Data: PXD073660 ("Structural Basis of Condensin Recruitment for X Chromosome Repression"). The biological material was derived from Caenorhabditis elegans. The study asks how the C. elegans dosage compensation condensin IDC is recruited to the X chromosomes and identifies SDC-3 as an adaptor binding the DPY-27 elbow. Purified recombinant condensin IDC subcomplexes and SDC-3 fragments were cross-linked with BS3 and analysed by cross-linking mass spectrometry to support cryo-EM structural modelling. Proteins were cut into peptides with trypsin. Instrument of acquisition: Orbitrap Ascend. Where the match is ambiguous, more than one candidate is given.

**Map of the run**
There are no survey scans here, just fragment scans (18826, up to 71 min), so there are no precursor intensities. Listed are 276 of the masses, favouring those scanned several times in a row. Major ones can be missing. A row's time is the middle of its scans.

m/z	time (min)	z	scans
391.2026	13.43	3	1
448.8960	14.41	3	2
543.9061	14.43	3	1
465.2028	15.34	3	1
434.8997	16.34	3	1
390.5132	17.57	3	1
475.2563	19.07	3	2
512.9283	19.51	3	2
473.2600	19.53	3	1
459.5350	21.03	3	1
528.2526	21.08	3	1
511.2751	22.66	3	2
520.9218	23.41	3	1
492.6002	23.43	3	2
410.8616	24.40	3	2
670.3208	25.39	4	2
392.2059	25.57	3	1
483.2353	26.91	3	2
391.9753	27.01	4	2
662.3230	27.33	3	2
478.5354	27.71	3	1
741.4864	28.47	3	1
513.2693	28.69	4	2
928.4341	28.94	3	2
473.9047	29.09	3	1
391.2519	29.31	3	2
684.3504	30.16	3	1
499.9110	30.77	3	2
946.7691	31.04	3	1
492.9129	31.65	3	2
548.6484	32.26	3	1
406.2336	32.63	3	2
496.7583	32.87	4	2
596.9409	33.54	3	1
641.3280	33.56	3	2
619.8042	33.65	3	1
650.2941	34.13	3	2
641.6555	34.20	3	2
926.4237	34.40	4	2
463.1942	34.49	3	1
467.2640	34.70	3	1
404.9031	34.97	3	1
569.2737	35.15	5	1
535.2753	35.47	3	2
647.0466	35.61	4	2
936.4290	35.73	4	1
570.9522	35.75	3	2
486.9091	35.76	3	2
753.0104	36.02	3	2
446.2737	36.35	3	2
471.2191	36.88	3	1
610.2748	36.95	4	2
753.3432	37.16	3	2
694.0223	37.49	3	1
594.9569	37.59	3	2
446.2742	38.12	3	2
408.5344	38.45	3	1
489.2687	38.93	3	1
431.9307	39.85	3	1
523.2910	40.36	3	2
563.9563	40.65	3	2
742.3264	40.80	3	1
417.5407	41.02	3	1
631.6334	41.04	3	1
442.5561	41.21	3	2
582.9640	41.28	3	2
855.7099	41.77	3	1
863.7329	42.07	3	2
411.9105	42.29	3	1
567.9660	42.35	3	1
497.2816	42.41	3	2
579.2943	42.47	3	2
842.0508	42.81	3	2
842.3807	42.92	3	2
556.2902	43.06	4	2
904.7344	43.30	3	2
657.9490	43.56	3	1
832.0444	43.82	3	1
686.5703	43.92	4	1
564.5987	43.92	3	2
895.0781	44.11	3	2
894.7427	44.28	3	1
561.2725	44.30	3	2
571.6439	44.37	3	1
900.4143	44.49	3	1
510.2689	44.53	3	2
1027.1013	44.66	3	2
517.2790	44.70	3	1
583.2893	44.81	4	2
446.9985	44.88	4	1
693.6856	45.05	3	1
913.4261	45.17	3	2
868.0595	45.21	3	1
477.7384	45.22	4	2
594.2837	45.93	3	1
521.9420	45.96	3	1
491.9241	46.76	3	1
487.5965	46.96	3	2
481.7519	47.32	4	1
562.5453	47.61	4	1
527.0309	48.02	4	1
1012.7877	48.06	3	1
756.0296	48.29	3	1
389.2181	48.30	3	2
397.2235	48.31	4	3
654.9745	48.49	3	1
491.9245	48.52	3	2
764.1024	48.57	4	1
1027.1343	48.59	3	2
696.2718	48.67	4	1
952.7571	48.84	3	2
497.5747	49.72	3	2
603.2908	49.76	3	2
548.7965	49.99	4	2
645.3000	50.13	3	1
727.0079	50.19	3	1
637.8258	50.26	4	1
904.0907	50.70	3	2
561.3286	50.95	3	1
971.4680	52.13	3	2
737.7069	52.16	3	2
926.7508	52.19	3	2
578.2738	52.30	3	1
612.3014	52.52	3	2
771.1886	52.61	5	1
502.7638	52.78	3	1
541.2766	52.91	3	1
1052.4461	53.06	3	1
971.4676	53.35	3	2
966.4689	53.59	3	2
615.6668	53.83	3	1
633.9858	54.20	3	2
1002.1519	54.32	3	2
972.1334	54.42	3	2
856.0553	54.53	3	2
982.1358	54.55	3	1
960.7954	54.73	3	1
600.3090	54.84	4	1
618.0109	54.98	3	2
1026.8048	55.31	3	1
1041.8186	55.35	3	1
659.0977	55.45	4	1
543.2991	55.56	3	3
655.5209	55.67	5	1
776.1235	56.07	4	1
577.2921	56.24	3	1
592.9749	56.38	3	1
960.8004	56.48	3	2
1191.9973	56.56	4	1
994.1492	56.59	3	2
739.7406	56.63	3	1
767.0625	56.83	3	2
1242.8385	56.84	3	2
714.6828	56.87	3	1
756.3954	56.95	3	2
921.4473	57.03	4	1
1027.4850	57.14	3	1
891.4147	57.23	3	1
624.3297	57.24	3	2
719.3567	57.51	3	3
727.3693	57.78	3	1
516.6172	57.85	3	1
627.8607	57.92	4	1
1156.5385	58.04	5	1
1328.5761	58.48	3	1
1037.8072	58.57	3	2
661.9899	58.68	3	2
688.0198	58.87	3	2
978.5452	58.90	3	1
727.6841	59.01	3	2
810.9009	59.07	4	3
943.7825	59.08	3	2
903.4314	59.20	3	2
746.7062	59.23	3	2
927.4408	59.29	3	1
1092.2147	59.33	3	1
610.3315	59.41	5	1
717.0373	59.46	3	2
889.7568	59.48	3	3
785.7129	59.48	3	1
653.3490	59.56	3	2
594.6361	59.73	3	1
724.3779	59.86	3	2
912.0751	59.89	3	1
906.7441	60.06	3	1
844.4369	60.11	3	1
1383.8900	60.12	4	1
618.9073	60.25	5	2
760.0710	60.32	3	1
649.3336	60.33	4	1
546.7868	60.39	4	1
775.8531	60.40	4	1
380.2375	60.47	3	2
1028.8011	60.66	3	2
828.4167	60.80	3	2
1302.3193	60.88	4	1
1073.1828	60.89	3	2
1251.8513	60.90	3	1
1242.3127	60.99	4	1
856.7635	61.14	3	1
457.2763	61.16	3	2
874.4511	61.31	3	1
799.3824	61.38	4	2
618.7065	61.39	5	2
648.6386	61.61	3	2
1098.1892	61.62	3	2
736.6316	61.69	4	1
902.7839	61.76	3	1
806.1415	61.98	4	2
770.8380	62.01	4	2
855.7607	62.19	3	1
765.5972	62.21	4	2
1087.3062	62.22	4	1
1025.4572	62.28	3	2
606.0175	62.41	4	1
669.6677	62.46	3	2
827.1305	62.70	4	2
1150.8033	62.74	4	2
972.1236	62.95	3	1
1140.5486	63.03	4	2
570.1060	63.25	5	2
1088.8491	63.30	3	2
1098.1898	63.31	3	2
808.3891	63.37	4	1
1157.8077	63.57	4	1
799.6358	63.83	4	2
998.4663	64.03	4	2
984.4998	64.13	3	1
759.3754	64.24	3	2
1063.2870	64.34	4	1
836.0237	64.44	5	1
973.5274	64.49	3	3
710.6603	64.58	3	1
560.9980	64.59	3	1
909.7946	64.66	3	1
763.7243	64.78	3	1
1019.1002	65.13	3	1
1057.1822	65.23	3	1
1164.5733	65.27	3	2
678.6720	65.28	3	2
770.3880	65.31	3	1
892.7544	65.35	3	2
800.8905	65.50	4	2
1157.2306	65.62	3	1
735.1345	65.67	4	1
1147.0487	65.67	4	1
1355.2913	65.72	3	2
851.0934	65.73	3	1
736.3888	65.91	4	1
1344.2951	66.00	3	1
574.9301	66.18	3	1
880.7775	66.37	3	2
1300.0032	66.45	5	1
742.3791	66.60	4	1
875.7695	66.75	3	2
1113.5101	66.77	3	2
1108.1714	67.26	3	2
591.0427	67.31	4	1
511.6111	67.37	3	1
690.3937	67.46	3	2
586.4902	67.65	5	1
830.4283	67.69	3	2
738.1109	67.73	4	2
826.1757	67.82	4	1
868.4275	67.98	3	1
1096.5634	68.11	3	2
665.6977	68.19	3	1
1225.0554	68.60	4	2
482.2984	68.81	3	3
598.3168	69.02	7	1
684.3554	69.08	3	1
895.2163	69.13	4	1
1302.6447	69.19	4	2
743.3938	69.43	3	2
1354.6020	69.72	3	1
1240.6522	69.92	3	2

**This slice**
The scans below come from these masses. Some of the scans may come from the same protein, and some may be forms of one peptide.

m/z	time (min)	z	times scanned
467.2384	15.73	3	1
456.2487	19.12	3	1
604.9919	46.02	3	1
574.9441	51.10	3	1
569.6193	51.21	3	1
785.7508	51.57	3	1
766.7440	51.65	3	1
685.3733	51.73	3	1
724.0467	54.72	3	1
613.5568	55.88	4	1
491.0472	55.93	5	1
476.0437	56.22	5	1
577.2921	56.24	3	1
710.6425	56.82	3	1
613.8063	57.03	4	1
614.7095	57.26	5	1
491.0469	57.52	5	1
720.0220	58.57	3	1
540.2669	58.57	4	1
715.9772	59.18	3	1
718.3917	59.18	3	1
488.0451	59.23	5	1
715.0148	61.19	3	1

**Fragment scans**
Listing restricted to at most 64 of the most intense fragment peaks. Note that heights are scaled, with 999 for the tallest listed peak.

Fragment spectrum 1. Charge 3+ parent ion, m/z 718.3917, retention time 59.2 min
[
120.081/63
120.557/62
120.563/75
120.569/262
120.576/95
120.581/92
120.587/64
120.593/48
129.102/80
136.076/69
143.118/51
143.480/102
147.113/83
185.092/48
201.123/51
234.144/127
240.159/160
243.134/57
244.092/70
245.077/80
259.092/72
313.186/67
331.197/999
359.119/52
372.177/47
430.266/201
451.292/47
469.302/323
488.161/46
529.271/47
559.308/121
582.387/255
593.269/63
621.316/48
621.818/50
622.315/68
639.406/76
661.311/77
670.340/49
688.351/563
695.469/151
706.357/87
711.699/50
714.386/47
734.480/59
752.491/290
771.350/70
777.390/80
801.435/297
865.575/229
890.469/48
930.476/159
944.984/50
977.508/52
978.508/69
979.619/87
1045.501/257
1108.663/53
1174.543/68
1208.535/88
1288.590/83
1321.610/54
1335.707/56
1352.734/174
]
Potential peptides:
1. KIAK(fo)ILGLNEDEIEEVPSK: 0.80
2. K(fo)IAKILGLNEDEIEEVPSK: 0.10
The peaks do not settle the modification site.
Source protein: Condensin complex subunit capg-1 (capg-1, G5EFJ4)
Peak assignments for the first candidate: 147.113 -> y1, 234.144 -> y2, 331.197 -> y3, 430.266 -> y4, 559.308 -> y5, 688.351 -> y6, 801.435 -> y7, 930.476 -> y8, 1045.501 -> y9, 1174.543 -> y10, 1288.590 -> y11, 582.387 -> b5, 695.469 -> b6, 752.491 -> b7, 865.575 -> b8, 979.619 -> b9, 1108.663 -> b10, 1352.734 -> b12, 129.102 -> y1-H2O, 313.186 -> y3-H2O, 670.340 -> y6-H2O, 777.390 -> y14-H2O(2+), 734.480 -> b7-H2O, 1335.707 -> b12-NH3, 185.092 -> internal PS, 243.134 -> internal EI, 244.092 -> internal NE, 245.077 -> internal ED, 259.092 -> internal EE, 359.119 -> internal NED, 372.177 -> internal EIE, 488.161 -> internal NEDE

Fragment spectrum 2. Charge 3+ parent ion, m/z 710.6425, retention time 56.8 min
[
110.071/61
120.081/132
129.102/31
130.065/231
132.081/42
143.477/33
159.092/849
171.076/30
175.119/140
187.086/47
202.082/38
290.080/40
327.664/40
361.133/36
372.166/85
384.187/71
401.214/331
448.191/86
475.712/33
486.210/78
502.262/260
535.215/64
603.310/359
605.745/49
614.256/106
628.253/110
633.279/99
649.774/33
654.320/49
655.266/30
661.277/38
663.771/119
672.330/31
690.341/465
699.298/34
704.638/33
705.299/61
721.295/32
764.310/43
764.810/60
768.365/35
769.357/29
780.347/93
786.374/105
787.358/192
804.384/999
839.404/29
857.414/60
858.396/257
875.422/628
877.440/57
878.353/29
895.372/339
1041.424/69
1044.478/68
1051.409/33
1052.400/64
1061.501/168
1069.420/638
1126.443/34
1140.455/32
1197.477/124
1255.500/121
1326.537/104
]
Potential peptides: unidentified

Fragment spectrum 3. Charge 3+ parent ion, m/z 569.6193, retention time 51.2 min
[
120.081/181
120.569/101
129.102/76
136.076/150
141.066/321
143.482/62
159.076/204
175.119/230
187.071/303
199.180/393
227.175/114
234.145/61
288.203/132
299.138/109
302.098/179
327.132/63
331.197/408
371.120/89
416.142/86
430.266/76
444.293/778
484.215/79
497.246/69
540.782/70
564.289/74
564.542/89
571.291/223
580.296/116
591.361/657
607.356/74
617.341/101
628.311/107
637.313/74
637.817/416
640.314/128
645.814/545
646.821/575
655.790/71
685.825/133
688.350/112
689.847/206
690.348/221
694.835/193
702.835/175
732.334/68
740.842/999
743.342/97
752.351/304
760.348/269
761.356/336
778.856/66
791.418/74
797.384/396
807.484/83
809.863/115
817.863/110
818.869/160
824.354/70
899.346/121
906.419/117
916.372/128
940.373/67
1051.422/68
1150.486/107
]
Potential peptides:
1. ILGLNEDEIEEVPSK plus a sodium ion in place of a proton (+21.982 Da), site not determined: 0.90
Source protein: Condensin complex subunit capg-1 (capg-1, G5EFJ4)
Peak assignments: 234.145 -> y2, 331.197 -> y3, 430.266 -> y4, 688.350 -> y6, 655.790 -> y11(2+), 740.842 -> y13(2+), 797.384 -> y14(2+), 227.175 -> b2, 906.419 -> b8, 129.102 -> y1-H2O, 732.334 -> y13-NH3(2+), 760.348 -> b7-NH3, 199.180 -> a2

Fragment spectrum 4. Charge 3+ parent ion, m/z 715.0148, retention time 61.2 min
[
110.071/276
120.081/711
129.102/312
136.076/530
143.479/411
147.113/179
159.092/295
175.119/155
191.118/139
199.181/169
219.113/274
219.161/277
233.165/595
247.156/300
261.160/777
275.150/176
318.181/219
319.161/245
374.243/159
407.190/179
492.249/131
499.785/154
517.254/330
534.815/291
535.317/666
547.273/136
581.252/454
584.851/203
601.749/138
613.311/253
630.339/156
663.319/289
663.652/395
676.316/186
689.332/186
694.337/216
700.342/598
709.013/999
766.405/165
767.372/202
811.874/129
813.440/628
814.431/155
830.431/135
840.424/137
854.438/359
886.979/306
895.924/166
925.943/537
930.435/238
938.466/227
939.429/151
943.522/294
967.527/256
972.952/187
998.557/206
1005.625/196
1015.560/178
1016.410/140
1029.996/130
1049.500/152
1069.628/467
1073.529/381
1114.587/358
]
Potential peptides:
1. (ac)-IHGDLESYIFLHELDGDK: 0.40
Source protein: Condensin complex subunit capg-1 (capg-1, G5EFJ4), if the peptide is right
Peak assignments: 147.113 -> y1, 319.161 -> y3, 547.273 -> y5, 676.316 -> y6, 407.190 -> y7(2+), 1073.529 -> y9, 925.943 -> y16(2+), 663.319 -> y17(3+), 129.102 -> y1-H2O, 275.150 -> b2-H2O, 689.332 -> b6-H2O, 939.429 -> b8-H2O, 709.013 -> parent-H2O(3+), 374.243 -> internal IFL, 110.071 -> imm(H), 120.081 -> imm(F), 136.076 -> imm(Y), 663.652 -> y17(3+) 13C

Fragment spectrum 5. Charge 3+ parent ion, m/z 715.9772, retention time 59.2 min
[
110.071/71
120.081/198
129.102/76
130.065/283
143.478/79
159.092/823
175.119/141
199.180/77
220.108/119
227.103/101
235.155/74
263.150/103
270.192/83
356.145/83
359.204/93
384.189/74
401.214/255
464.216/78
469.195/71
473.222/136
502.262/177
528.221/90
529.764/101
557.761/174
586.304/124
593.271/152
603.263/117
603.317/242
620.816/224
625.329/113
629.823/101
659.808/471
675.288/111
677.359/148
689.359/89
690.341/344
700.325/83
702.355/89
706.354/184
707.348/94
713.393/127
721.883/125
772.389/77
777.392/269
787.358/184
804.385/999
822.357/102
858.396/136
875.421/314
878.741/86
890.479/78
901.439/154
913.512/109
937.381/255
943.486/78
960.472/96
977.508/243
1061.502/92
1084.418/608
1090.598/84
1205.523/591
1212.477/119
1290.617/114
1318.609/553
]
Potential peptides:
1. (carb)-SFHNFFDM(ox)WANSTTPER: 0.65
Source protein: Condensin complex subunit capg-1 (capg-1, G5EFJ4), if the peptide is right
Peak assignments: 175.119 -> y1, 401.214 -> y3, 502.262 -> y4, 690.341 -> y6, 804.385 -> y7, 875.421 -> y8, 1061.502 -> y9, 384.189 -> y3-NH3, 787.358 -> y7-NH3, 858.396 -> y8-NH3, 110.071 -> imm(H), 120.081 -> imm(F), 159.092 -> imm(W)

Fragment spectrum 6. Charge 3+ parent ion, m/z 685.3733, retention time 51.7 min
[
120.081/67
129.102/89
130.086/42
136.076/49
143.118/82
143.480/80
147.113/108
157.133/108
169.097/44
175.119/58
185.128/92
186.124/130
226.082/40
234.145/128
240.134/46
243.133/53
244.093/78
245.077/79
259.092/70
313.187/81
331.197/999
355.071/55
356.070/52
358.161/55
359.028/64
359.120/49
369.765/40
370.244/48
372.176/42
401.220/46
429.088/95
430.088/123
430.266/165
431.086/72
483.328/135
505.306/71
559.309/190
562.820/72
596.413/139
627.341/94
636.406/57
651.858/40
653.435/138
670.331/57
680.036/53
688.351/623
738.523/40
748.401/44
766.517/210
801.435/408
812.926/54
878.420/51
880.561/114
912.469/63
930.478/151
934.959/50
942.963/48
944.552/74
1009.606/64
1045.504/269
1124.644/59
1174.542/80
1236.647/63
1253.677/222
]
Against scan 3, the neutral mass is about 347.26 Da heavier. Shared peaks include scan 3's y2, y3, y4 and y6. Moved by the same mass: scan 3's b8 to 1253.677 (b11 here).
Potential peptides:
1. IAK(cam)ILGLNEDEIEEVPSK: 0.65
2. (cam)-IAKILGLNEDEIEEVPSK: 0.10
The peaks do not settle the modification site.
Source protein: Condensin complex subunit capg-1 (capg-1, G5EFJ4), if the peptide is right
Peak assignments for the first candidate: 147.113 -> y1, 234.145 -> y2, 331.197 -> y3, 430.266 -> y4, 559.309 -> y5, 688.351 -> y6, 801.435 -> y7, 401.220 -> y7(2+), 930.478 -> y8, 1045.504 -> y9, 1174.542 -> y10, 185.128 -> b2, 370.244 -> b3, 483.328 -> b4, 596.413 -> b5, 653.435 -> b6, 766.517 -> b7, 880.561 -> b8, 1009.606 -> b9, 505.306 -> b9(2+), 562.820 -> b10(2+), 1253.677 -> b11, 627.341 -> b11(2+), 748.401 -> b13(2+), 812.926 -> b14(2+), 129.102 -> y1-H2O, 130.086 -> y1-NH3, 313.187 -> y3-H2O, 912.469 -> y8-H2O, 636.406 -> b6-NH3, 1236.647 -> b11-NH3, 157.133 -> a2, 738.523 -> a7, 226.082 -> internal NE-H2O, 243.133 -> internal EI, 244.093 -> internal NE, 245.077 -> internal ED, 259.092 -> internal EE, 358.161 -> internal DEI, 359.120 -> internal NED, 372.176 -> internal EIE

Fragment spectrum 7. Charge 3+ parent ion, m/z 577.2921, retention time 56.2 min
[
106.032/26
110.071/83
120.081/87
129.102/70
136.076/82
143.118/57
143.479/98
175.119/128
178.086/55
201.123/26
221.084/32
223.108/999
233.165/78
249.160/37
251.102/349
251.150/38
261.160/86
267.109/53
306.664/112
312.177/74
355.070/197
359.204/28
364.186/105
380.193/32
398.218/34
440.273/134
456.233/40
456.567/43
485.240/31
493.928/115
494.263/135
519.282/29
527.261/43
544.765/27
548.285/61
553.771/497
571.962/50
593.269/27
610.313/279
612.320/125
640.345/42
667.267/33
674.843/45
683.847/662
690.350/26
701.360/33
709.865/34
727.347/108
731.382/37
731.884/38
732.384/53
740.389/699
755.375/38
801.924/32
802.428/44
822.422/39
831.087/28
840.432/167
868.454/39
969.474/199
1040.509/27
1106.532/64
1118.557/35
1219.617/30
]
Potential peptides:
1. SYIFLHELDGDKHR: 0.99
Source protein: Condensin complex subunit capg-1 (capg-1, G5EFJ4)
Peak assignments: 175.119 -> y1, 312.177 -> y2, 440.273 -> y3, 612.320 -> y5, 306.664 -> y5(2+), 727.347 -> y6, 840.432 -> y7, 969.474 -> y8, 485.240 -> y8(2+), 1106.532 -> y9, 553.771 -> y9(2+), 1219.617 -> y10, 610.313 -> y10(2+), 683.847 -> y11(2+), 456.233 -> y11(3+), 740.389 -> y12(2+), 493.928 -> y12(3+), 548.285 -> y13(3+), 251.102 -> b2, 364.186 -> b3, 1118.557 -> b9, 822.422 -> y7-H2O, 544.765 -> y9-H2O(2+), 674.843 -> y11-H2O(2+), 731.382 -> y12-H2O(2+), 223.108 -> a2, 233.165 -> internal IF-CO, 251.150 -> internal LH, 261.160 -> internal IF, 267.109 -> internal HE, 380.193 -> internal LHE, 398.218 -> internal FLH, 527.261 -> internal FLHE, 110.071 -> imm(H), 120.081 -> imm(F), 136.076 -> imm(Y), 456.567 -> y11(3+) 13C, 494.263 -> y12(3+) 13C, 731.884 -> y12-H2O(2+) 13C, 732.384 -> y12-H2O(2+) 13C2

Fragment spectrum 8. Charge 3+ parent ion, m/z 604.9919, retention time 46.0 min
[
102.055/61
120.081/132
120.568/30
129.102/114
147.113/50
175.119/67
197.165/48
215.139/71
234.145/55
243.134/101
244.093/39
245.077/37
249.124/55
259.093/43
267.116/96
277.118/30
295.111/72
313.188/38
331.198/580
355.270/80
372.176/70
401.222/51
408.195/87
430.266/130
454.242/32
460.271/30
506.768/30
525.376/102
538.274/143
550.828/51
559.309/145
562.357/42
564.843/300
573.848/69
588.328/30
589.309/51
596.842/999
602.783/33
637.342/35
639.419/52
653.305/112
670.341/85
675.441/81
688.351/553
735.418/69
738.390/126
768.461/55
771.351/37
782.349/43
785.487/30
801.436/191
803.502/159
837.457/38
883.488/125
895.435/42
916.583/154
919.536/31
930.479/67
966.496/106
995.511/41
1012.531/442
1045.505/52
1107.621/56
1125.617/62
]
Compared with scan 3, the neutral mass is about 106.12 Da heavier. Recurring here: scan 3's y2, y3, y4 and y6. Moved by the same mass: that scan's b8 to 1012.531 (b9 here).
Potential peptides:
1. KILGLNEDEIEEVPSK: 0.99
Source protein: Condensin complex subunit capg-1 (capg-1, G5EFJ4)
Peak assignments: 147.113 -> y1, 234.145 -> y2, 331.198 -> y3, 430.266 -> y4, 559.309 -> y5, 688.351 -> y6, 801.436 -> y7, 401.222 -> y7(2+), 930.479 -> y8, 1045.505 -> y9, 355.270 -> b3, 525.376 -> b5, 639.419 -> b6, 768.461 -> b7, 883.488 -> b8, 1012.531 -> b9, 506.768 -> b9(2+), 1125.617 -> b10, 129.102 -> y1-H2O, 313.188 -> y3-H2O, 670.341 -> y6-H2O, 995.511 -> b9-NH3, 215.139 -> internal EI-CO, 243.134 -> internal EI, 244.093 -> internal NE, 245.077 -> internal ED, 259.093 -> internal EE, 372.176 -> internal EIE, 102.055 -> imm(E)

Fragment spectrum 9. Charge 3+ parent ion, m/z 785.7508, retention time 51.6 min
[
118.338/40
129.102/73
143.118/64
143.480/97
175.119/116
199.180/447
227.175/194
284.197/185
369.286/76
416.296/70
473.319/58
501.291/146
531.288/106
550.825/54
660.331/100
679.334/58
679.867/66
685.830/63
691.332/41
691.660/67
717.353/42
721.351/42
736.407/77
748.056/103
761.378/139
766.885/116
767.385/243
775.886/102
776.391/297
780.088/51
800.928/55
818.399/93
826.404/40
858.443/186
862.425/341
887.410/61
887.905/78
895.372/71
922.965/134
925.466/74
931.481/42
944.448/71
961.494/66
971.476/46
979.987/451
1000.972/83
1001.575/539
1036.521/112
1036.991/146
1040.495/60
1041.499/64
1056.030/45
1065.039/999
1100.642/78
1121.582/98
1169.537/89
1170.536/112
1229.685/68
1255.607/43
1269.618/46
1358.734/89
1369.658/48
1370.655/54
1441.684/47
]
Potential peptides:
1. ILGLNEDEIEEVPSK(cam)TDLRK: 0.50
2. ILGLNEDEIEEVPSKTD(cam)LRK: 0.20
The peaks do not settle the modification site.
Source protein: Condensin complex subunit capg-1 (capg-1, G5EFJ4), if the peptide is right
Peak assignments for the first candidate: 416.296 -> y3, 1001.575 -> y8, 501.291 -> y8(2+), 1100.642 -> y9, 550.825 -> y9(2+), 1229.685 -> y10, 1358.734 -> y11, 679.867 -> y11(2+), 736.407 -> y12(2+), 800.928 -> y13(2+), 858.443 -> y14(2+), 922.965 -> y15(2+), 979.987 -> y16(2+), 1036.521 -> y17(2+), 1065.039 -> y18(2+), 1121.582 -> y19(2+), 748.056 -> y19(3+), 227.175 -> b2, 284.197 -> b3, 1255.607 -> b11, 129.102 -> y1-H2O, 971.476 -> y16-NH3(2+), 1056.030 -> y18-H2O(2+), 199.180 -> a2

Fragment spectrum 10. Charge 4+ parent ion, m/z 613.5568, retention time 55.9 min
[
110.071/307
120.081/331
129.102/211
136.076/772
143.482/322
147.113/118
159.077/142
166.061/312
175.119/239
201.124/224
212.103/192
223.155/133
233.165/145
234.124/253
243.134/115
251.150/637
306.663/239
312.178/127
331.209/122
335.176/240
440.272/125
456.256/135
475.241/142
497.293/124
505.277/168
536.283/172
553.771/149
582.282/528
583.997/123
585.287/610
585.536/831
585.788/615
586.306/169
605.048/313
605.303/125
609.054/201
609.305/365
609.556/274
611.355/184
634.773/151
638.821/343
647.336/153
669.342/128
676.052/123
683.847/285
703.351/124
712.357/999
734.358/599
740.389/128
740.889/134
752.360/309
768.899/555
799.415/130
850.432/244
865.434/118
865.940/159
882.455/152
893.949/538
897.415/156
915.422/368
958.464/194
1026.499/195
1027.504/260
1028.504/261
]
Potential peptides:
1. IHGDLESYIFLHELDGDK(cam)HR: 0.50
2. IHGDLESYIFLHELDGD(cam)KHR: 0.20
The peaks do not settle the modification site.
Source protein: Condensin complex subunit capg-1 (capg-1, G5EFJ4), if the peptide is right
Peak assignments for the first candidate: 175.119 -> y1, 312.178 -> y2, 497.293 -> y3, 306.663 -> y4(2+), 669.342 -> y5, 335.176 -> y5(2+), 1026.499 -> y8, 582.282 -> y9(2+), 638.821 -> y10(2+), 712.357 -> y11(2+), 475.241 -> y11(3+), 768.899 -> y12(2+), 850.432 -> y13(2+), 893.949 -> y14(2+), 958.464 -> y15(2+), 734.358 -> y18(3+), 585.287 -> y19(4+), 251.150 -> b2, 212.103 -> b4(2+), 536.283 -> b5, 752.360 -> b7, 915.422 -> b8, 1028.504 -> b9, 703.351 -> y11-H2O(2+), 897.415 -> b8-H2O, 223.155 -> a2, 609.054 -> parent-H2O(4+), 609.305 -> parent-NH3(4+), 243.134 -> internal LE, 110.071 -> imm(H), 120.081 -> imm(F), 136.076 -> imm(Y), 585.536 -> y19(4+) 13C, 585.788 -> y19(4+) 13C2, 609.556 -> parent-NH3(4+) 13C

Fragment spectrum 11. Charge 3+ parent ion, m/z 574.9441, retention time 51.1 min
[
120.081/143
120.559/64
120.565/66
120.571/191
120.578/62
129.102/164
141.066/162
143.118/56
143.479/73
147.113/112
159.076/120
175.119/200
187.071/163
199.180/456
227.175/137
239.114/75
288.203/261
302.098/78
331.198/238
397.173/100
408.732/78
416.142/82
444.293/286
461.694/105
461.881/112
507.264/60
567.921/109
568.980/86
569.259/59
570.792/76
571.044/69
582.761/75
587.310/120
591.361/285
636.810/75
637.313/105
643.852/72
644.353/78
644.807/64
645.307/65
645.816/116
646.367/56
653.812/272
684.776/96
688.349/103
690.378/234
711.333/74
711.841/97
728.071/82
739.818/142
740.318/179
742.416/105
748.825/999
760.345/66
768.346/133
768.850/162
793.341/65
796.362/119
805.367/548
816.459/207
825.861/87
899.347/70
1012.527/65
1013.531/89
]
Potential peptides:
1. ILGLNEDEIEEVPSK with a potassium ion in place of a proton (+37.956 Da); the site is not settled: 0.40
Source protein: Condensin complex subunit capg-1 (capg-1, G5EFJ4), if the peptide is right
Peak assignments: 147.113 -> y1, 331.198 -> y3, 688.349 -> y6, 748.825 -> y13(2+), 805.367 -> y14(2+), 227.175 -> b2, 793.341 -> b7, 129.102 -> y1-H2O, 739.818 -> y13-H2O(2+), 740.318 -> y13-NH3(2+), 796.362 -> y14-H2O(2+), 199.180 -> a2, 569.259 -> parent-NH3(3+)

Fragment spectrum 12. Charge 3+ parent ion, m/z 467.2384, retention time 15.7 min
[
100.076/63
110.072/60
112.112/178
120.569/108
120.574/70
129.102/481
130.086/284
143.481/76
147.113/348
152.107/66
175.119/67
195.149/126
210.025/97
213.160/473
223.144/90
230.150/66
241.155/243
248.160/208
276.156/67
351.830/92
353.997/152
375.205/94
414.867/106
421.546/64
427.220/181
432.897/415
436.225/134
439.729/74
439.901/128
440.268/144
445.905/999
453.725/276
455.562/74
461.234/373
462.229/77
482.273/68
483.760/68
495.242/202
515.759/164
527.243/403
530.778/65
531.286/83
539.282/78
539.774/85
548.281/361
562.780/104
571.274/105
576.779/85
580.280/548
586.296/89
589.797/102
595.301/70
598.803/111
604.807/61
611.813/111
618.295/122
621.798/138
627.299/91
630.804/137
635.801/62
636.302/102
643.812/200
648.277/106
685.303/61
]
Potential peptides:
1. (+26)-LTENRHEM(ox)VTK: 0.80
Source protein: Condensin complex subunit capg-1 (capg-1, G5EFJ4), if the peptide is right
Peak assignments: 147.113 -> y1, 248.160 -> y2, 515.759 -> y8(2+), 580.280 -> y9(2+), 630.804 -> y10(2+), 241.155 -> b2, 453.725 -> b7(2+), 527.243 -> b8(2+), 576.779 -> b9(2+), 627.299 -> b10(2+), 129.102 -> y1-H2O, 130.086 -> y1-NH3, 230.150 -> y2-H2O, 483.760 -> y8-CH4SO(2+), 548.281 -> y9-CH4SO(2+), 571.274 -> y9-H2O(2+), 598.803 -> y10-CH4SO(2+), 621.798 -> y10-H2O(2+), 223.144 -> b2-H2O, 618.295 -> b10-H2O(2+), 112.112 -> a1, 213.160 -> a2, 445.905 -> parent-CH4SO(3+), 461.234 -> parent-H2O(3+), 110.072 -> imm(H)

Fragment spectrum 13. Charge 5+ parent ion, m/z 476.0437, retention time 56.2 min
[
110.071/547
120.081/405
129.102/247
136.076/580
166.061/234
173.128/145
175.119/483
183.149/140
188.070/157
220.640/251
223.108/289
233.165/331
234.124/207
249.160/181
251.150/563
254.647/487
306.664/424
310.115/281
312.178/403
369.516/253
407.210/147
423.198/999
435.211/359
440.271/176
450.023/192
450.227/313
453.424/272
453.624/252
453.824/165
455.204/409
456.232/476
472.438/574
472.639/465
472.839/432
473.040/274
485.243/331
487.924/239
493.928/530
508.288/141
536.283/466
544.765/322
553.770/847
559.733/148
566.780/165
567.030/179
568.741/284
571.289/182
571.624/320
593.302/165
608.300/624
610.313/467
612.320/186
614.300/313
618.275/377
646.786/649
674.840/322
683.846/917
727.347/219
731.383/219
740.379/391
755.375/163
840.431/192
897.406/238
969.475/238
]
Compared with scan 7, the neutral mass is about 646.33 Da heavier. Shared peaks include that scan's y7, y8, y8(2+), y9(2+), y10(2+), y11(2+), y11(3+) and y12(3+).
Potential peptides:
1. IHGDLES(-h2o)YIFLHELDGDKHR: 0.50
2. IHGDLE(-h2o)SYIFLHELDGDKHR: 0.35
The peaks do not settle the modification site.
Source protein: Condensin complex subunit capg-1 (capg-1, G5EFJ4)
Peak assignments for the first candidate: 175.119 -> y1, 312.178 -> y2, 440.271 -> y3, 220.640 -> y3(2+), 612.320 -> y5, 306.664 -> y5(2+), 727.347 -> y6, 840.431 -> y7, 969.475 -> y8, 485.243 -> y8(2+), 553.770 -> y9(2+), 369.516 -> y9(3+), 610.313 -> y10(2+), 407.210 -> y10(3+), 683.846 -> y11(2+), 456.232 -> y11(3+), 493.928 -> y12(3+), 571.289 -> y14(3+), 614.300 -> y15(3+), 453.424 -> y19(5+), 251.150 -> b2, 423.198 -> b4, 536.283 -> b5, 897.406 -> b8, 544.765 -> y9-H2O(2+), 674.840 -> y11-H2O(2+), 731.383 -> y12-H2O(2+), 508.288 -> a5, 472.438 -> parent-H2O(5+), 472.639 -> parent-NH3(5+), 310.115 -> internal HGD, 110.071 -> imm(H), 120.081 -> imm(F), 136.076 -> imm(Y), 453.624 -> y19(5+) 13C, 453.824 -> y19(5+) 13C2, 472.839 -> parent-NH3(5+) 13C, 473.040 -> parent-NH3(5+) 13C2, 571.624 -> y14(3+) 13C

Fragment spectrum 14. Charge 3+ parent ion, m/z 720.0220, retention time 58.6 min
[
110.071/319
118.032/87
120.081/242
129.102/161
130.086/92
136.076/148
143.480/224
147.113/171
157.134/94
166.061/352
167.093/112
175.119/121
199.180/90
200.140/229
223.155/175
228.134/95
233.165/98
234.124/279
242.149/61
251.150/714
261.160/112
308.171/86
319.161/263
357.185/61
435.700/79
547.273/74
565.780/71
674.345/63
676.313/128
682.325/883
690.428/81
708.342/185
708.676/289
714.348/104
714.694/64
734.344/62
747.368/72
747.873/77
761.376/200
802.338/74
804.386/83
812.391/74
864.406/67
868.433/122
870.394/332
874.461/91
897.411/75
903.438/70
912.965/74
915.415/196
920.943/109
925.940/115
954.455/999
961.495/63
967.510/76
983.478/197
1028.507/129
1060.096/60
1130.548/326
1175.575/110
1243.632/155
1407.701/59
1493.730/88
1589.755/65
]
Potential peptides: unassigned

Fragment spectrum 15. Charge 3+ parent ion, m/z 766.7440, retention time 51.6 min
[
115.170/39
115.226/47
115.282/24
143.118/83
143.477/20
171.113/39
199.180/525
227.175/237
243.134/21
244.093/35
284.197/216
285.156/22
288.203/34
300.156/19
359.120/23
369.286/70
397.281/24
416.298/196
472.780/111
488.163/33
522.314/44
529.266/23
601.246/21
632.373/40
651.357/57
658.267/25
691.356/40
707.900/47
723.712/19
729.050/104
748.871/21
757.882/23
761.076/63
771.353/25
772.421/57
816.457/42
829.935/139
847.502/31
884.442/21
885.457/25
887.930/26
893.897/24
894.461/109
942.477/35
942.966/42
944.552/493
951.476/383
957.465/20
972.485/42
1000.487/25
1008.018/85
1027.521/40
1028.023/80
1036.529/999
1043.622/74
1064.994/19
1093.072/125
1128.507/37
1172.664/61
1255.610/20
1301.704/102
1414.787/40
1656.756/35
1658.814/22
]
Relative to scan 3, this peptide measures about 591.37 Da heavier. Recurring here: scan 3's b2. Shifted by that mass, divided by the ion's charge: scan 3's y11(2+) to 951.476 (y16(2+) here), y13(2+) to 1036.529 (y18(2+) here), y14(2+) to 1093.072 (y19(2+) here).
Potential peptides:
1. ILGLNEDEIEEVPSKTDLRK: 0.99
Source protein: Condensin complex subunit capg-1 (capg-1, G5EFJ4)
Peak assignments: 416.298 -> y3, 632.373 -> y5, 847.502 -> y7, 944.552 -> y8, 472.780 -> y8(2+), 1043.622 -> y9, 522.314 -> y9(2+), 1172.664 -> y10, 1301.704 -> y11, 651.357 -> y11(2+), 1414.787 -> y12, 707.900 -> y12(2+), 772.421 -> y13(2+), 829.935 -> y14(2+), 894.461 -> y15(2+), 951.476 -> y16(2+), 1008.018 -> y17(2+), 1036.529 -> y18(2+), 691.356 -> y18(3+), 1093.072 -> y19(2+), 729.050 -> y19(3+), 227.175 -> b2, 284.197 -> b3, 397.281 -> b4, 884.442 -> b8, 1255.610 -> b11, 885.457 -> y15-H2O(2+), 942.477 -> y16-H2O(2+), 942.966 -> y16-NH3(2+), 1027.521 -> y18-H2O(2+), 1028.023 -> y18-NH3(2+), 199.180 -> a2, 369.286 -> a4, 761.076 -> parent-NH3(3+), 143.118 -> internal LG-CO, 171.113 -> internal LG, 243.134 -> internal EI, 244.093 -> internal NE, 285.156 -> internal GLN, 359.120 -> internal NED, 488.163 -> internal NEDE

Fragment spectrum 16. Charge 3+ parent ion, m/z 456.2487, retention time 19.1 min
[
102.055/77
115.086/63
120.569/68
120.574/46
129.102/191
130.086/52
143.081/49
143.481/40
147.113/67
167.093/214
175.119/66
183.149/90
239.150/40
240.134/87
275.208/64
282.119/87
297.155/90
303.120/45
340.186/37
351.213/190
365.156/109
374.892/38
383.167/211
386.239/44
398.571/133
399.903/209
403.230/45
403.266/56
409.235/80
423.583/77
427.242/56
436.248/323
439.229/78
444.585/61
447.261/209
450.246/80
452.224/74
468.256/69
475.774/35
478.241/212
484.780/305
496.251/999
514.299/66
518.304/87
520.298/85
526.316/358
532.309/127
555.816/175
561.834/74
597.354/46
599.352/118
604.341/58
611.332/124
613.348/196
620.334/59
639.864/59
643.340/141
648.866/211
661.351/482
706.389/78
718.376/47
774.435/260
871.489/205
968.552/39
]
Potential peptides:
1. (cam)-HSTLPLEEQKK: 0.55
2. H(cam)STLPLEEQKK: 0.20
The peaks do not settle the modification site.
Source protein: Condensin complex subunit capg-1 (capg-1, G5EFJ4), if the peptide is right
Peak assignments for the first candidate: 147.113 -> y1, 275.208 -> y2, 403.266 -> y3, 532.309 -> y4, 661.351 -> y5, 774.435 -> y6, 871.489 -> y7, 436.248 -> y7(2+), 282.119 -> b2, 383.167 -> b3, 496.251 -> b4, 297.155 -> b5(2+), 706.389 -> b6, 129.102 -> y1-H2O, 130.086 -> y1-NH3, 386.239 -> y3-NH3, 514.299 -> y4-H2O, 643.340 -> y5-H2O, 427.242 -> y7-H2O(2+), 365.156 -> b3-H2O, 478.241 -> b4-H2O, 167.093 -> a1, 468.256 -> a4, 450.246 -> parent-H2O(3+), 340.186 -> internal PLE, 102.055 -> imm(E)

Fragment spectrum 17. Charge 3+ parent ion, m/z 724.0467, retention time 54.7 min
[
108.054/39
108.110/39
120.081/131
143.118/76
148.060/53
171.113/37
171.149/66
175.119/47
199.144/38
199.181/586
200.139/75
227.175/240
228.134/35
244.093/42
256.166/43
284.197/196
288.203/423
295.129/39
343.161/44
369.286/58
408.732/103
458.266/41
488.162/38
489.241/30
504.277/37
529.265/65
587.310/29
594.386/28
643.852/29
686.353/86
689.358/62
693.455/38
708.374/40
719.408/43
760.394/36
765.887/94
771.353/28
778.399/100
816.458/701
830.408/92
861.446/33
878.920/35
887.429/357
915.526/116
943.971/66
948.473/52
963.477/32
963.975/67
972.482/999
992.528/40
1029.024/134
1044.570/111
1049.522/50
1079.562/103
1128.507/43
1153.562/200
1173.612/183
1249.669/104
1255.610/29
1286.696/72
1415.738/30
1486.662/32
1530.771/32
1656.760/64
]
Against scan 15, this peptide measures about 128.09 Da lighter. The peaks in common include that scan's b2, b3 and b11. Shifted by that mass, divided by the ion's charge: scan 15's y3 to 288.203 (y2 here), y5 to 504.277 (y4 here), y7 to 719.408 (y6 here), y8 to 816.458 (y7 here), y8(2+) to 408.732 (y7(2+) here).
Potential peptides:
1. ILGLNEDEIEEVPSKTDLR: 0.99
Source protein: Condensin complex subunit capg-1 (capg-1, G5EFJ4)
Peak assignments: 175.119 -> y1, 288.203 -> y2, 504.277 -> y4, 719.408 -> y6, 816.458 -> y7, 408.732 -> y7(2+), 915.526 -> y8, 458.266 -> y8(2+), 1044.570 -> y9, 1173.612 -> y10, 587.310 -> y10(2+), 1286.696 -> y11, 643.852 -> y11(2+), 1415.738 -> y12, 708.374 -> y12(2+), 1530.771 -> y13, 765.887 -> y13(2+), 830.408 -> y14(2+), 887.429 -> y15(2+), 943.971 -> y16(2+), 972.482 -> y17(2+), 1029.024 -> y18(2+), 686.353 -> y18(3+), 227.175 -> b2, 284.197 -> b3, 1255.610 -> b11, 878.920 -> y15-NH3(2+), 963.477 -> y17-H2O(2+), 963.975 -> y17-NH3(2+), 199.181 -> a2, 143.118 -> internal LG-CO, 171.113 -> internal LG, 200.139 -> internal LN-CO, 228.134 -> internal LN, 244.093 -> internal NE, 488.162 -> internal NEDE, 529.265 -> internal PSKTD

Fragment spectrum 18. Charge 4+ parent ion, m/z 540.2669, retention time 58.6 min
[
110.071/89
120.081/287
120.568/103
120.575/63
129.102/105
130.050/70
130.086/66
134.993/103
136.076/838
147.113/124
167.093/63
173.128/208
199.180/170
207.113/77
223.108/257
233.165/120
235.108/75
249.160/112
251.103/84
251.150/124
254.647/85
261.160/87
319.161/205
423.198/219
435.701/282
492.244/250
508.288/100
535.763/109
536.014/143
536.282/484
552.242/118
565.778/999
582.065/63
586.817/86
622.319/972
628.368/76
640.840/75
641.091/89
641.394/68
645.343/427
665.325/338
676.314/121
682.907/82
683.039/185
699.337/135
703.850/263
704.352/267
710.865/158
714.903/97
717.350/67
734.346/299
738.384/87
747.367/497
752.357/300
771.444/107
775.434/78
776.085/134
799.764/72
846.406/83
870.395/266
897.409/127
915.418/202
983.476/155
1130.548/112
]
Potential peptides:
1. IHGDLESYIFLH(cam)ELDGDK: 0.75
Source protein: Condensin complex subunit capg-1 (capg-1, G5EFJ4), if the peptide is right
Peak assignments: 147.113 -> y1, 319.161 -> y3, 676.314 -> y6, 870.395 -> y7, 435.701 -> y7(2+), 983.476 -> y8, 492.244 -> y8(2+), 1130.548 -> y9, 565.778 -> y9(2+), 622.319 -> y10(2+), 703.850 -> y11(2+), 747.367 -> y12(2+), 251.150 -> b2, 423.198 -> b4, 536.282 -> b5, 665.325 -> b6, 752.357 -> b7, 915.418 -> b8, 129.102 -> y1-H2O, 130.086 -> y1-NH3, 734.346 -> b7-H2O, 897.409 -> b8-H2O, 508.288 -> a5, 535.763 -> parent-H2O(4+), 536.014 -> parent-NH3(4+), 223.108 -> internal SY-CO, 233.165 -> internal IF-CO, 251.103 -> internal SY, 261.160 -> internal IF, 552.242 -> internal H(cam)ELD, 110.071 -> imm(H), 120.081 -> imm(F), 136.076 -> imm(Y), 704.352 -> y11(2+) 13C

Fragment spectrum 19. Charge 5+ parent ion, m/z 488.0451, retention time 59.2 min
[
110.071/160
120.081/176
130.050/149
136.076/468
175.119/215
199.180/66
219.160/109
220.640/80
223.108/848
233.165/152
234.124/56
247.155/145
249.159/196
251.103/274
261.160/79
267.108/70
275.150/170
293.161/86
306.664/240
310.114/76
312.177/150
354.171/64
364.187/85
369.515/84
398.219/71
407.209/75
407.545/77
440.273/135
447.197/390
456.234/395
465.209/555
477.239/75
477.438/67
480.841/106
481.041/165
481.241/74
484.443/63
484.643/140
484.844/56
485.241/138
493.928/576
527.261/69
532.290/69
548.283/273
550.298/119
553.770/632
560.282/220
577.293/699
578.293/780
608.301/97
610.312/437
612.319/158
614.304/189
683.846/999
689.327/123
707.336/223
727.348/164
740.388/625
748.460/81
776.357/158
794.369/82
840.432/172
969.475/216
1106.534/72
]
Compared with scan 7, this peptide measures about 706.33 Da heavier. Shared peaks include scan 7's y9, y9(2+), y10(2+), y11(2+), y11(3+), y12(2+), y12(3+) and y13(3+).
Potential peptides:
1. (ac)-IHGDLESYIFLHELDGDKHR: 0.80
Source protein: Condensin complex subunit capg-1 (capg-1, G5EFJ4), if the peptide is right
Peak assignments: 175.119 -> y1, 312.177 -> y2, 440.273 -> y3, 220.640 -> y3(2+), 612.319 -> y5, 306.664 -> y5(2+), 727.348 -> y6, 840.432 -> y7, 969.475 -> y8, 485.241 -> y8(2+), 1106.534 -> y9, 553.770 -> y9(2+), 369.515 -> y9(3+), 610.312 -> y10(2+), 407.209 -> y10(3+), 683.846 -> y11(2+), 456.234 -> y11(3+), 740.388 -> y12(2+), 493.928 -> y12(3+), 548.283 -> y13(3+), 577.293 -> y14(3+), 293.161 -> b2, 465.209 -> b4, 578.293 -> b5, 707.336 -> b6, 354.171 -> b6(2+), 794.369 -> b7, 275.150 -> b2-H2O, 447.197 -> b4-H2O, 560.282 -> b5-H2O, 689.327 -> b6-H2O, 776.357 -> b7-H2O, 550.298 -> a5, 484.443 -> parent-H2O(5+), 484.643 -> parent-NH3(5+), 223.108 -> internal SY-CO, 233.165 -> internal IF-CO, 251.103 -> internal SY, 261.160 -> internal IF, 267.108 -> internal HE, 310.114 -> internal HGD, 364.187 -> internal SYI, 398.219 -> internal FLH, 527.261 -> internal FLHE, 110.071 -> imm(H), 120.081 -> imm(F), 136.076 -> imm(Y), 407.545 -> y10(3+) 13C, 484.844 -> parent-NH3(5+) 13C

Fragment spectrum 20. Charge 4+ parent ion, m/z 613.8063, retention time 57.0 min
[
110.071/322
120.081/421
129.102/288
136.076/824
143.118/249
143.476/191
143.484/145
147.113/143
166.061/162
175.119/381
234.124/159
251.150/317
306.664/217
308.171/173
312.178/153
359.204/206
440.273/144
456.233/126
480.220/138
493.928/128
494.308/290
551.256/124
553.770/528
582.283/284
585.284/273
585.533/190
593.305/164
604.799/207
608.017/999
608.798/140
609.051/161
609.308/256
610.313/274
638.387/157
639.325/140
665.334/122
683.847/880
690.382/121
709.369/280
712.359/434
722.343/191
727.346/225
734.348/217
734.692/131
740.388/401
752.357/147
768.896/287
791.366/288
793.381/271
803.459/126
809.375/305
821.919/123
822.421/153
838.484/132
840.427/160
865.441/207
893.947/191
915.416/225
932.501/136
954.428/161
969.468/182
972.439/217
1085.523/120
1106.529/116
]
Potential peptides: unassigned

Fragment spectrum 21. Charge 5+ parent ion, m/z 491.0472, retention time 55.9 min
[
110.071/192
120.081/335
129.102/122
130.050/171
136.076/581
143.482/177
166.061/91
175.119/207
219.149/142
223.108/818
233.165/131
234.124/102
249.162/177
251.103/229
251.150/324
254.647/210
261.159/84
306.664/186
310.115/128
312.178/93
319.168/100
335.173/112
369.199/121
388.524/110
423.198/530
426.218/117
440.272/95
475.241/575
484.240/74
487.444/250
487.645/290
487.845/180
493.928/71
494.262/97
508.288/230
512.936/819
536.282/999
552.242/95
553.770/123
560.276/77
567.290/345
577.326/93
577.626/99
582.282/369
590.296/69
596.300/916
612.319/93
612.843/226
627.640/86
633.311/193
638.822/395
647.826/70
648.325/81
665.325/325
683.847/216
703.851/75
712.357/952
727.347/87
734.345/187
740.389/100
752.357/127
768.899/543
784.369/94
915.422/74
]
Potential peptides:
1. IHGDLESYIFLH(cam)ELDGDKHR: 0.45
2. IHGDLESYIFLHELD(cam)GDKHR: 0.20
3. IHGDLESYIFLHE(cam)LDGDKHR: 0.20
The peaks do not settle the modification site.
Source protein: Condensin complex subunit capg-1 (capg-1, G5EFJ4), if the peptide is right
Peak assignments for the first candidate: 175.119 -> y1, 312.178 -> y2, 440.272 -> y3, 612.319 -> y5, 306.664 -> y5(2+), 727.347 -> y6, 582.282 -> y9(2+), 388.524 -> y9(3+), 638.822 -> y10(2+), 426.218 -> y10(3+), 712.357 -> y11(2+), 475.241 -> y11(3+), 768.899 -> y12(2+), 512.936 -> y12(3+), 567.290 -> y13(3+), 596.300 -> y14(3+), 251.150 -> b2, 423.198 -> b4, 536.282 -> b5, 665.325 -> b6, 752.357 -> b7, 915.422 -> b8, 508.288 -> a5, 487.444 -> parent-H2O(5+), 487.645 -> parent-NH3(5+), 223.108 -> internal SY-CO, 233.165 -> internal IF-CO, 251.103 -> internal SY, 261.159 -> internal IF, 310.115 -> internal HGD, 552.242 -> internal H(cam)ELD, 110.071 -> imm(H), 120.081 -> imm(F), 136.076 -> imm(Y), 487.845 -> parent-NH3(5+) 13C

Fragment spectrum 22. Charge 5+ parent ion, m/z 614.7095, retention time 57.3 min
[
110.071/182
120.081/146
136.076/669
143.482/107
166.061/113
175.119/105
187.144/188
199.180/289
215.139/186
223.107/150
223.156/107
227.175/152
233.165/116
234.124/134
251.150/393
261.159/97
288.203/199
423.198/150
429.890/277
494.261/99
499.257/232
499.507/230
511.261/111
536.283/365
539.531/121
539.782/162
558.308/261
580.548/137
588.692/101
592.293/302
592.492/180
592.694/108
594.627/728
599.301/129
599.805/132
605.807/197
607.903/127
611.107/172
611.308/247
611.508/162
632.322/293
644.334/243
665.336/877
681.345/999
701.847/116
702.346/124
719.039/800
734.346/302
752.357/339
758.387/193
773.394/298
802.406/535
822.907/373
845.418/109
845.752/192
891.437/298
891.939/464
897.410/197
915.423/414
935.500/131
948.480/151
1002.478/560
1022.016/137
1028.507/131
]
Potential peptides:
1. IHGDLESYIFLHELDGDKHRYNELR: 0.99
Source protein: Condensin complex subunit capg-1 (capg-1, G5EFJ4)
Peak assignments: 175.119 -> y1, 288.203 -> y2, 494.261 -> y7(2+), 558.308 -> y8(2+), 644.334 -> y10(2+), 429.890 -> y10(3+), 701.847 -> y11(2+), 758.387 -> y12(2+), 822.907 -> y13(2+), 891.437 -> y14(2+), 594.627 -> y14(3+), 632.322 -> y15(3+), 681.345 -> y16(3+), 719.039 -> y17(3+), 773.394 -> y18(3+), 802.406 -> y19(3+), 845.418 -> y20(3+), 251.150 -> b2, 423.198 -> b4, 536.283 -> b5, 752.357 -> b7, 915.423 -> b8, 1028.507 -> b9, 891.939 -> b15(2+), 734.346 -> b7-H2O, 897.410 -> b8-H2O, 223.156 -> a2, 611.107 -> parent-H2O(5+), 611.308 -> parent-NH3(5+), 233.165 -> internal IF-CO, 261.159 -> internal IF, 110.071 -> imm(H), 120.081 -> imm(F), 136.076 -> imm(Y), 611.508 -> parent-NH3(5+) 13C, 702.346 -> y11(2+) 13C, 845.752 -> y20(3+) 13C

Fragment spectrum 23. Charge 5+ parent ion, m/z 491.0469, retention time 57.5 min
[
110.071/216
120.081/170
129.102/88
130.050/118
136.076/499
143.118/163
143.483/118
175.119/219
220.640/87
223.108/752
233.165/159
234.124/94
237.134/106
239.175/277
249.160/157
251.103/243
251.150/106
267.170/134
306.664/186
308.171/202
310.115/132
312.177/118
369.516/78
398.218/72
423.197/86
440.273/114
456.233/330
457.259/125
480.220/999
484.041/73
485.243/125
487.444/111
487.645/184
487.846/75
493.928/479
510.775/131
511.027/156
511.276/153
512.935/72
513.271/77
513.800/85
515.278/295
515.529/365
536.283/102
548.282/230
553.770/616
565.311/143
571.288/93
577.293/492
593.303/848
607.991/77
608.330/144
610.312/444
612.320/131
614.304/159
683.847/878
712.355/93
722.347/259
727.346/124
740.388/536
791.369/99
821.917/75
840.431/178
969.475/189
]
Potential peptides:
1. IHGD(cam)LESYIFLHELDGDKHR: 0.35
2. IH(cam)GDLESYIFLHELDGDKHR: 0.15
3. (cam)-IHGDLESYIFLHELDGDKHR: 0.10
4. IHGDLE(cam)SYIFLHELDGDKHR: 0.05
The peaks do not settle the modification site.
Source protein: Condensin complex subunit capg-1 (capg-1, G5EFJ4), if the peptide is right
Peak assignments for the first candidate: 175.119 -> y1, 312.177 -> y2, 440.273 -> y3, 220.640 -> y3(2+), 612.320 -> y5, 306.664 -> y5(2+), 727.346 -> y6, 840.431 -> y7, 969.475 -> y8, 485.243 -> y8(2+), 553.770 -> y9(2+), 369.516 -> y9(3+), 610.312 -> y10(2+), 683.847 -> y11(2+), 456.233 -> y11(3+), 740.388 -> y12(2+), 493.928 -> y12(3+), 821.917 -> y13(2+), 548.282 -> y13(3+), 577.293 -> y14(3+), 251.150 -> b2, 308.171 -> b3, 480.220 -> b4, 593.303 -> b5, 722.347 -> b6, 791.369 -> b7-H2O, 565.311 -> a5, 487.444 -> parent-H2O(5+), 487.645 -> parent-NH3(5+), 223.108 -> internal SY-CO, 251.103 -> internal SY, 398.218 -> internal FLH, 110.071 -> imm(H), 120.081 -> imm(F), 136.076 -> imm(Y), 487.846 -> parent-NH3(5+) 13C

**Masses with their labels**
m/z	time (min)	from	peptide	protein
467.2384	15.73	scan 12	(+26)-LTENRHEM(ox)VTK (uncertain)	capg-1, if the peptide is right
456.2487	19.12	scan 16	(cam)-HSTLPLEEQKK (uncertain)	capg-1, if the peptide is right
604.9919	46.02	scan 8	KILGLNEDEIEEVPSK	capg-1
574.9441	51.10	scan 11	ILGLNEDEIEEVPSK, carrying a potassium ion in place of a proton (+37.956 Da) at an undetermined site (only a guess)	capg-1, if the peptide is right
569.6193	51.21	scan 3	ILGLNEDEIEEVPSK with a sodium ion in place of a proton (+21.982 Da) (unlocalised)	capg-1
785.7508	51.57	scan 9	ILGLNEDEIEEVPSK(cam)TDLRK (only a guess)	capg-1, if the peptide is right
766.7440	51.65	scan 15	ILGLNEDEIEEVPSKTDLRK	capg-1
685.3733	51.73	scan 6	IAK(cam)ILGLNEDEIEEVPSK (uncertain)	capg-1, if the peptide is right
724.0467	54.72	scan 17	ILGLNEDEIEEVPSKTDLR	capg-1
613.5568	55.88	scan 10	IHGDLESYIFLHELDGDK(cam)HR (only a guess)	capg-1, if the peptide is right
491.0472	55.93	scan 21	IHGDLESYIFLH(cam)ELDGDKHR (only a guess)	capg-1, if the peptide is right
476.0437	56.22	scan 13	IHGDLES(-h2o)YIFLHELDGDKHR (site uncertain)	capg-1
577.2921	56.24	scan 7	SYIFLHELDGDKHR	capg-1
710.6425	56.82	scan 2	not assigned	-
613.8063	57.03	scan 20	not assigned	-
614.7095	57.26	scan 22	IHGDLESYIFLHELDGDKHRYNELR	capg-1
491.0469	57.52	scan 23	IHGD(cam)LESYIFLHELDGDKHR (only a guess)	capg-1, if the peptide is right
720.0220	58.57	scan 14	not assigned	-
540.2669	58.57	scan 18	IHGDLESYIFLH(cam)ELDGDK (uncertain)	capg-1, if the peptide is right
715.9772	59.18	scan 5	(carb)-SFHNFFDM(ox)WANSTTPER (uncertain)	capg-1, if the peptide is right
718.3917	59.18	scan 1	KIAK(fo)ILGLNEDEIEEVPSK (site uncertain)	capg-1
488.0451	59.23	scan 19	(ac)-IHGDLESYIFLHELDGDKHR (uncertain)	capg-1, if the peptide is right
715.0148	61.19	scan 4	(ac)-IHGDLESYIFLHELDGDK (only a guess)	capg-1, if the peptide is right

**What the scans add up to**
- Scans 1, 3, 7, 8, 13, 15, 17 and 22: 8 peptides of Condensin complex subunit capg-1 (capg-1, G5EFJ4). These scans cover residues 992-1016 and 1021-1044 of its 1153 residues. Scans 4, 5, 6, 9, 10, 11, 12, 16, 18, 19, 21 and 23 may belong here too.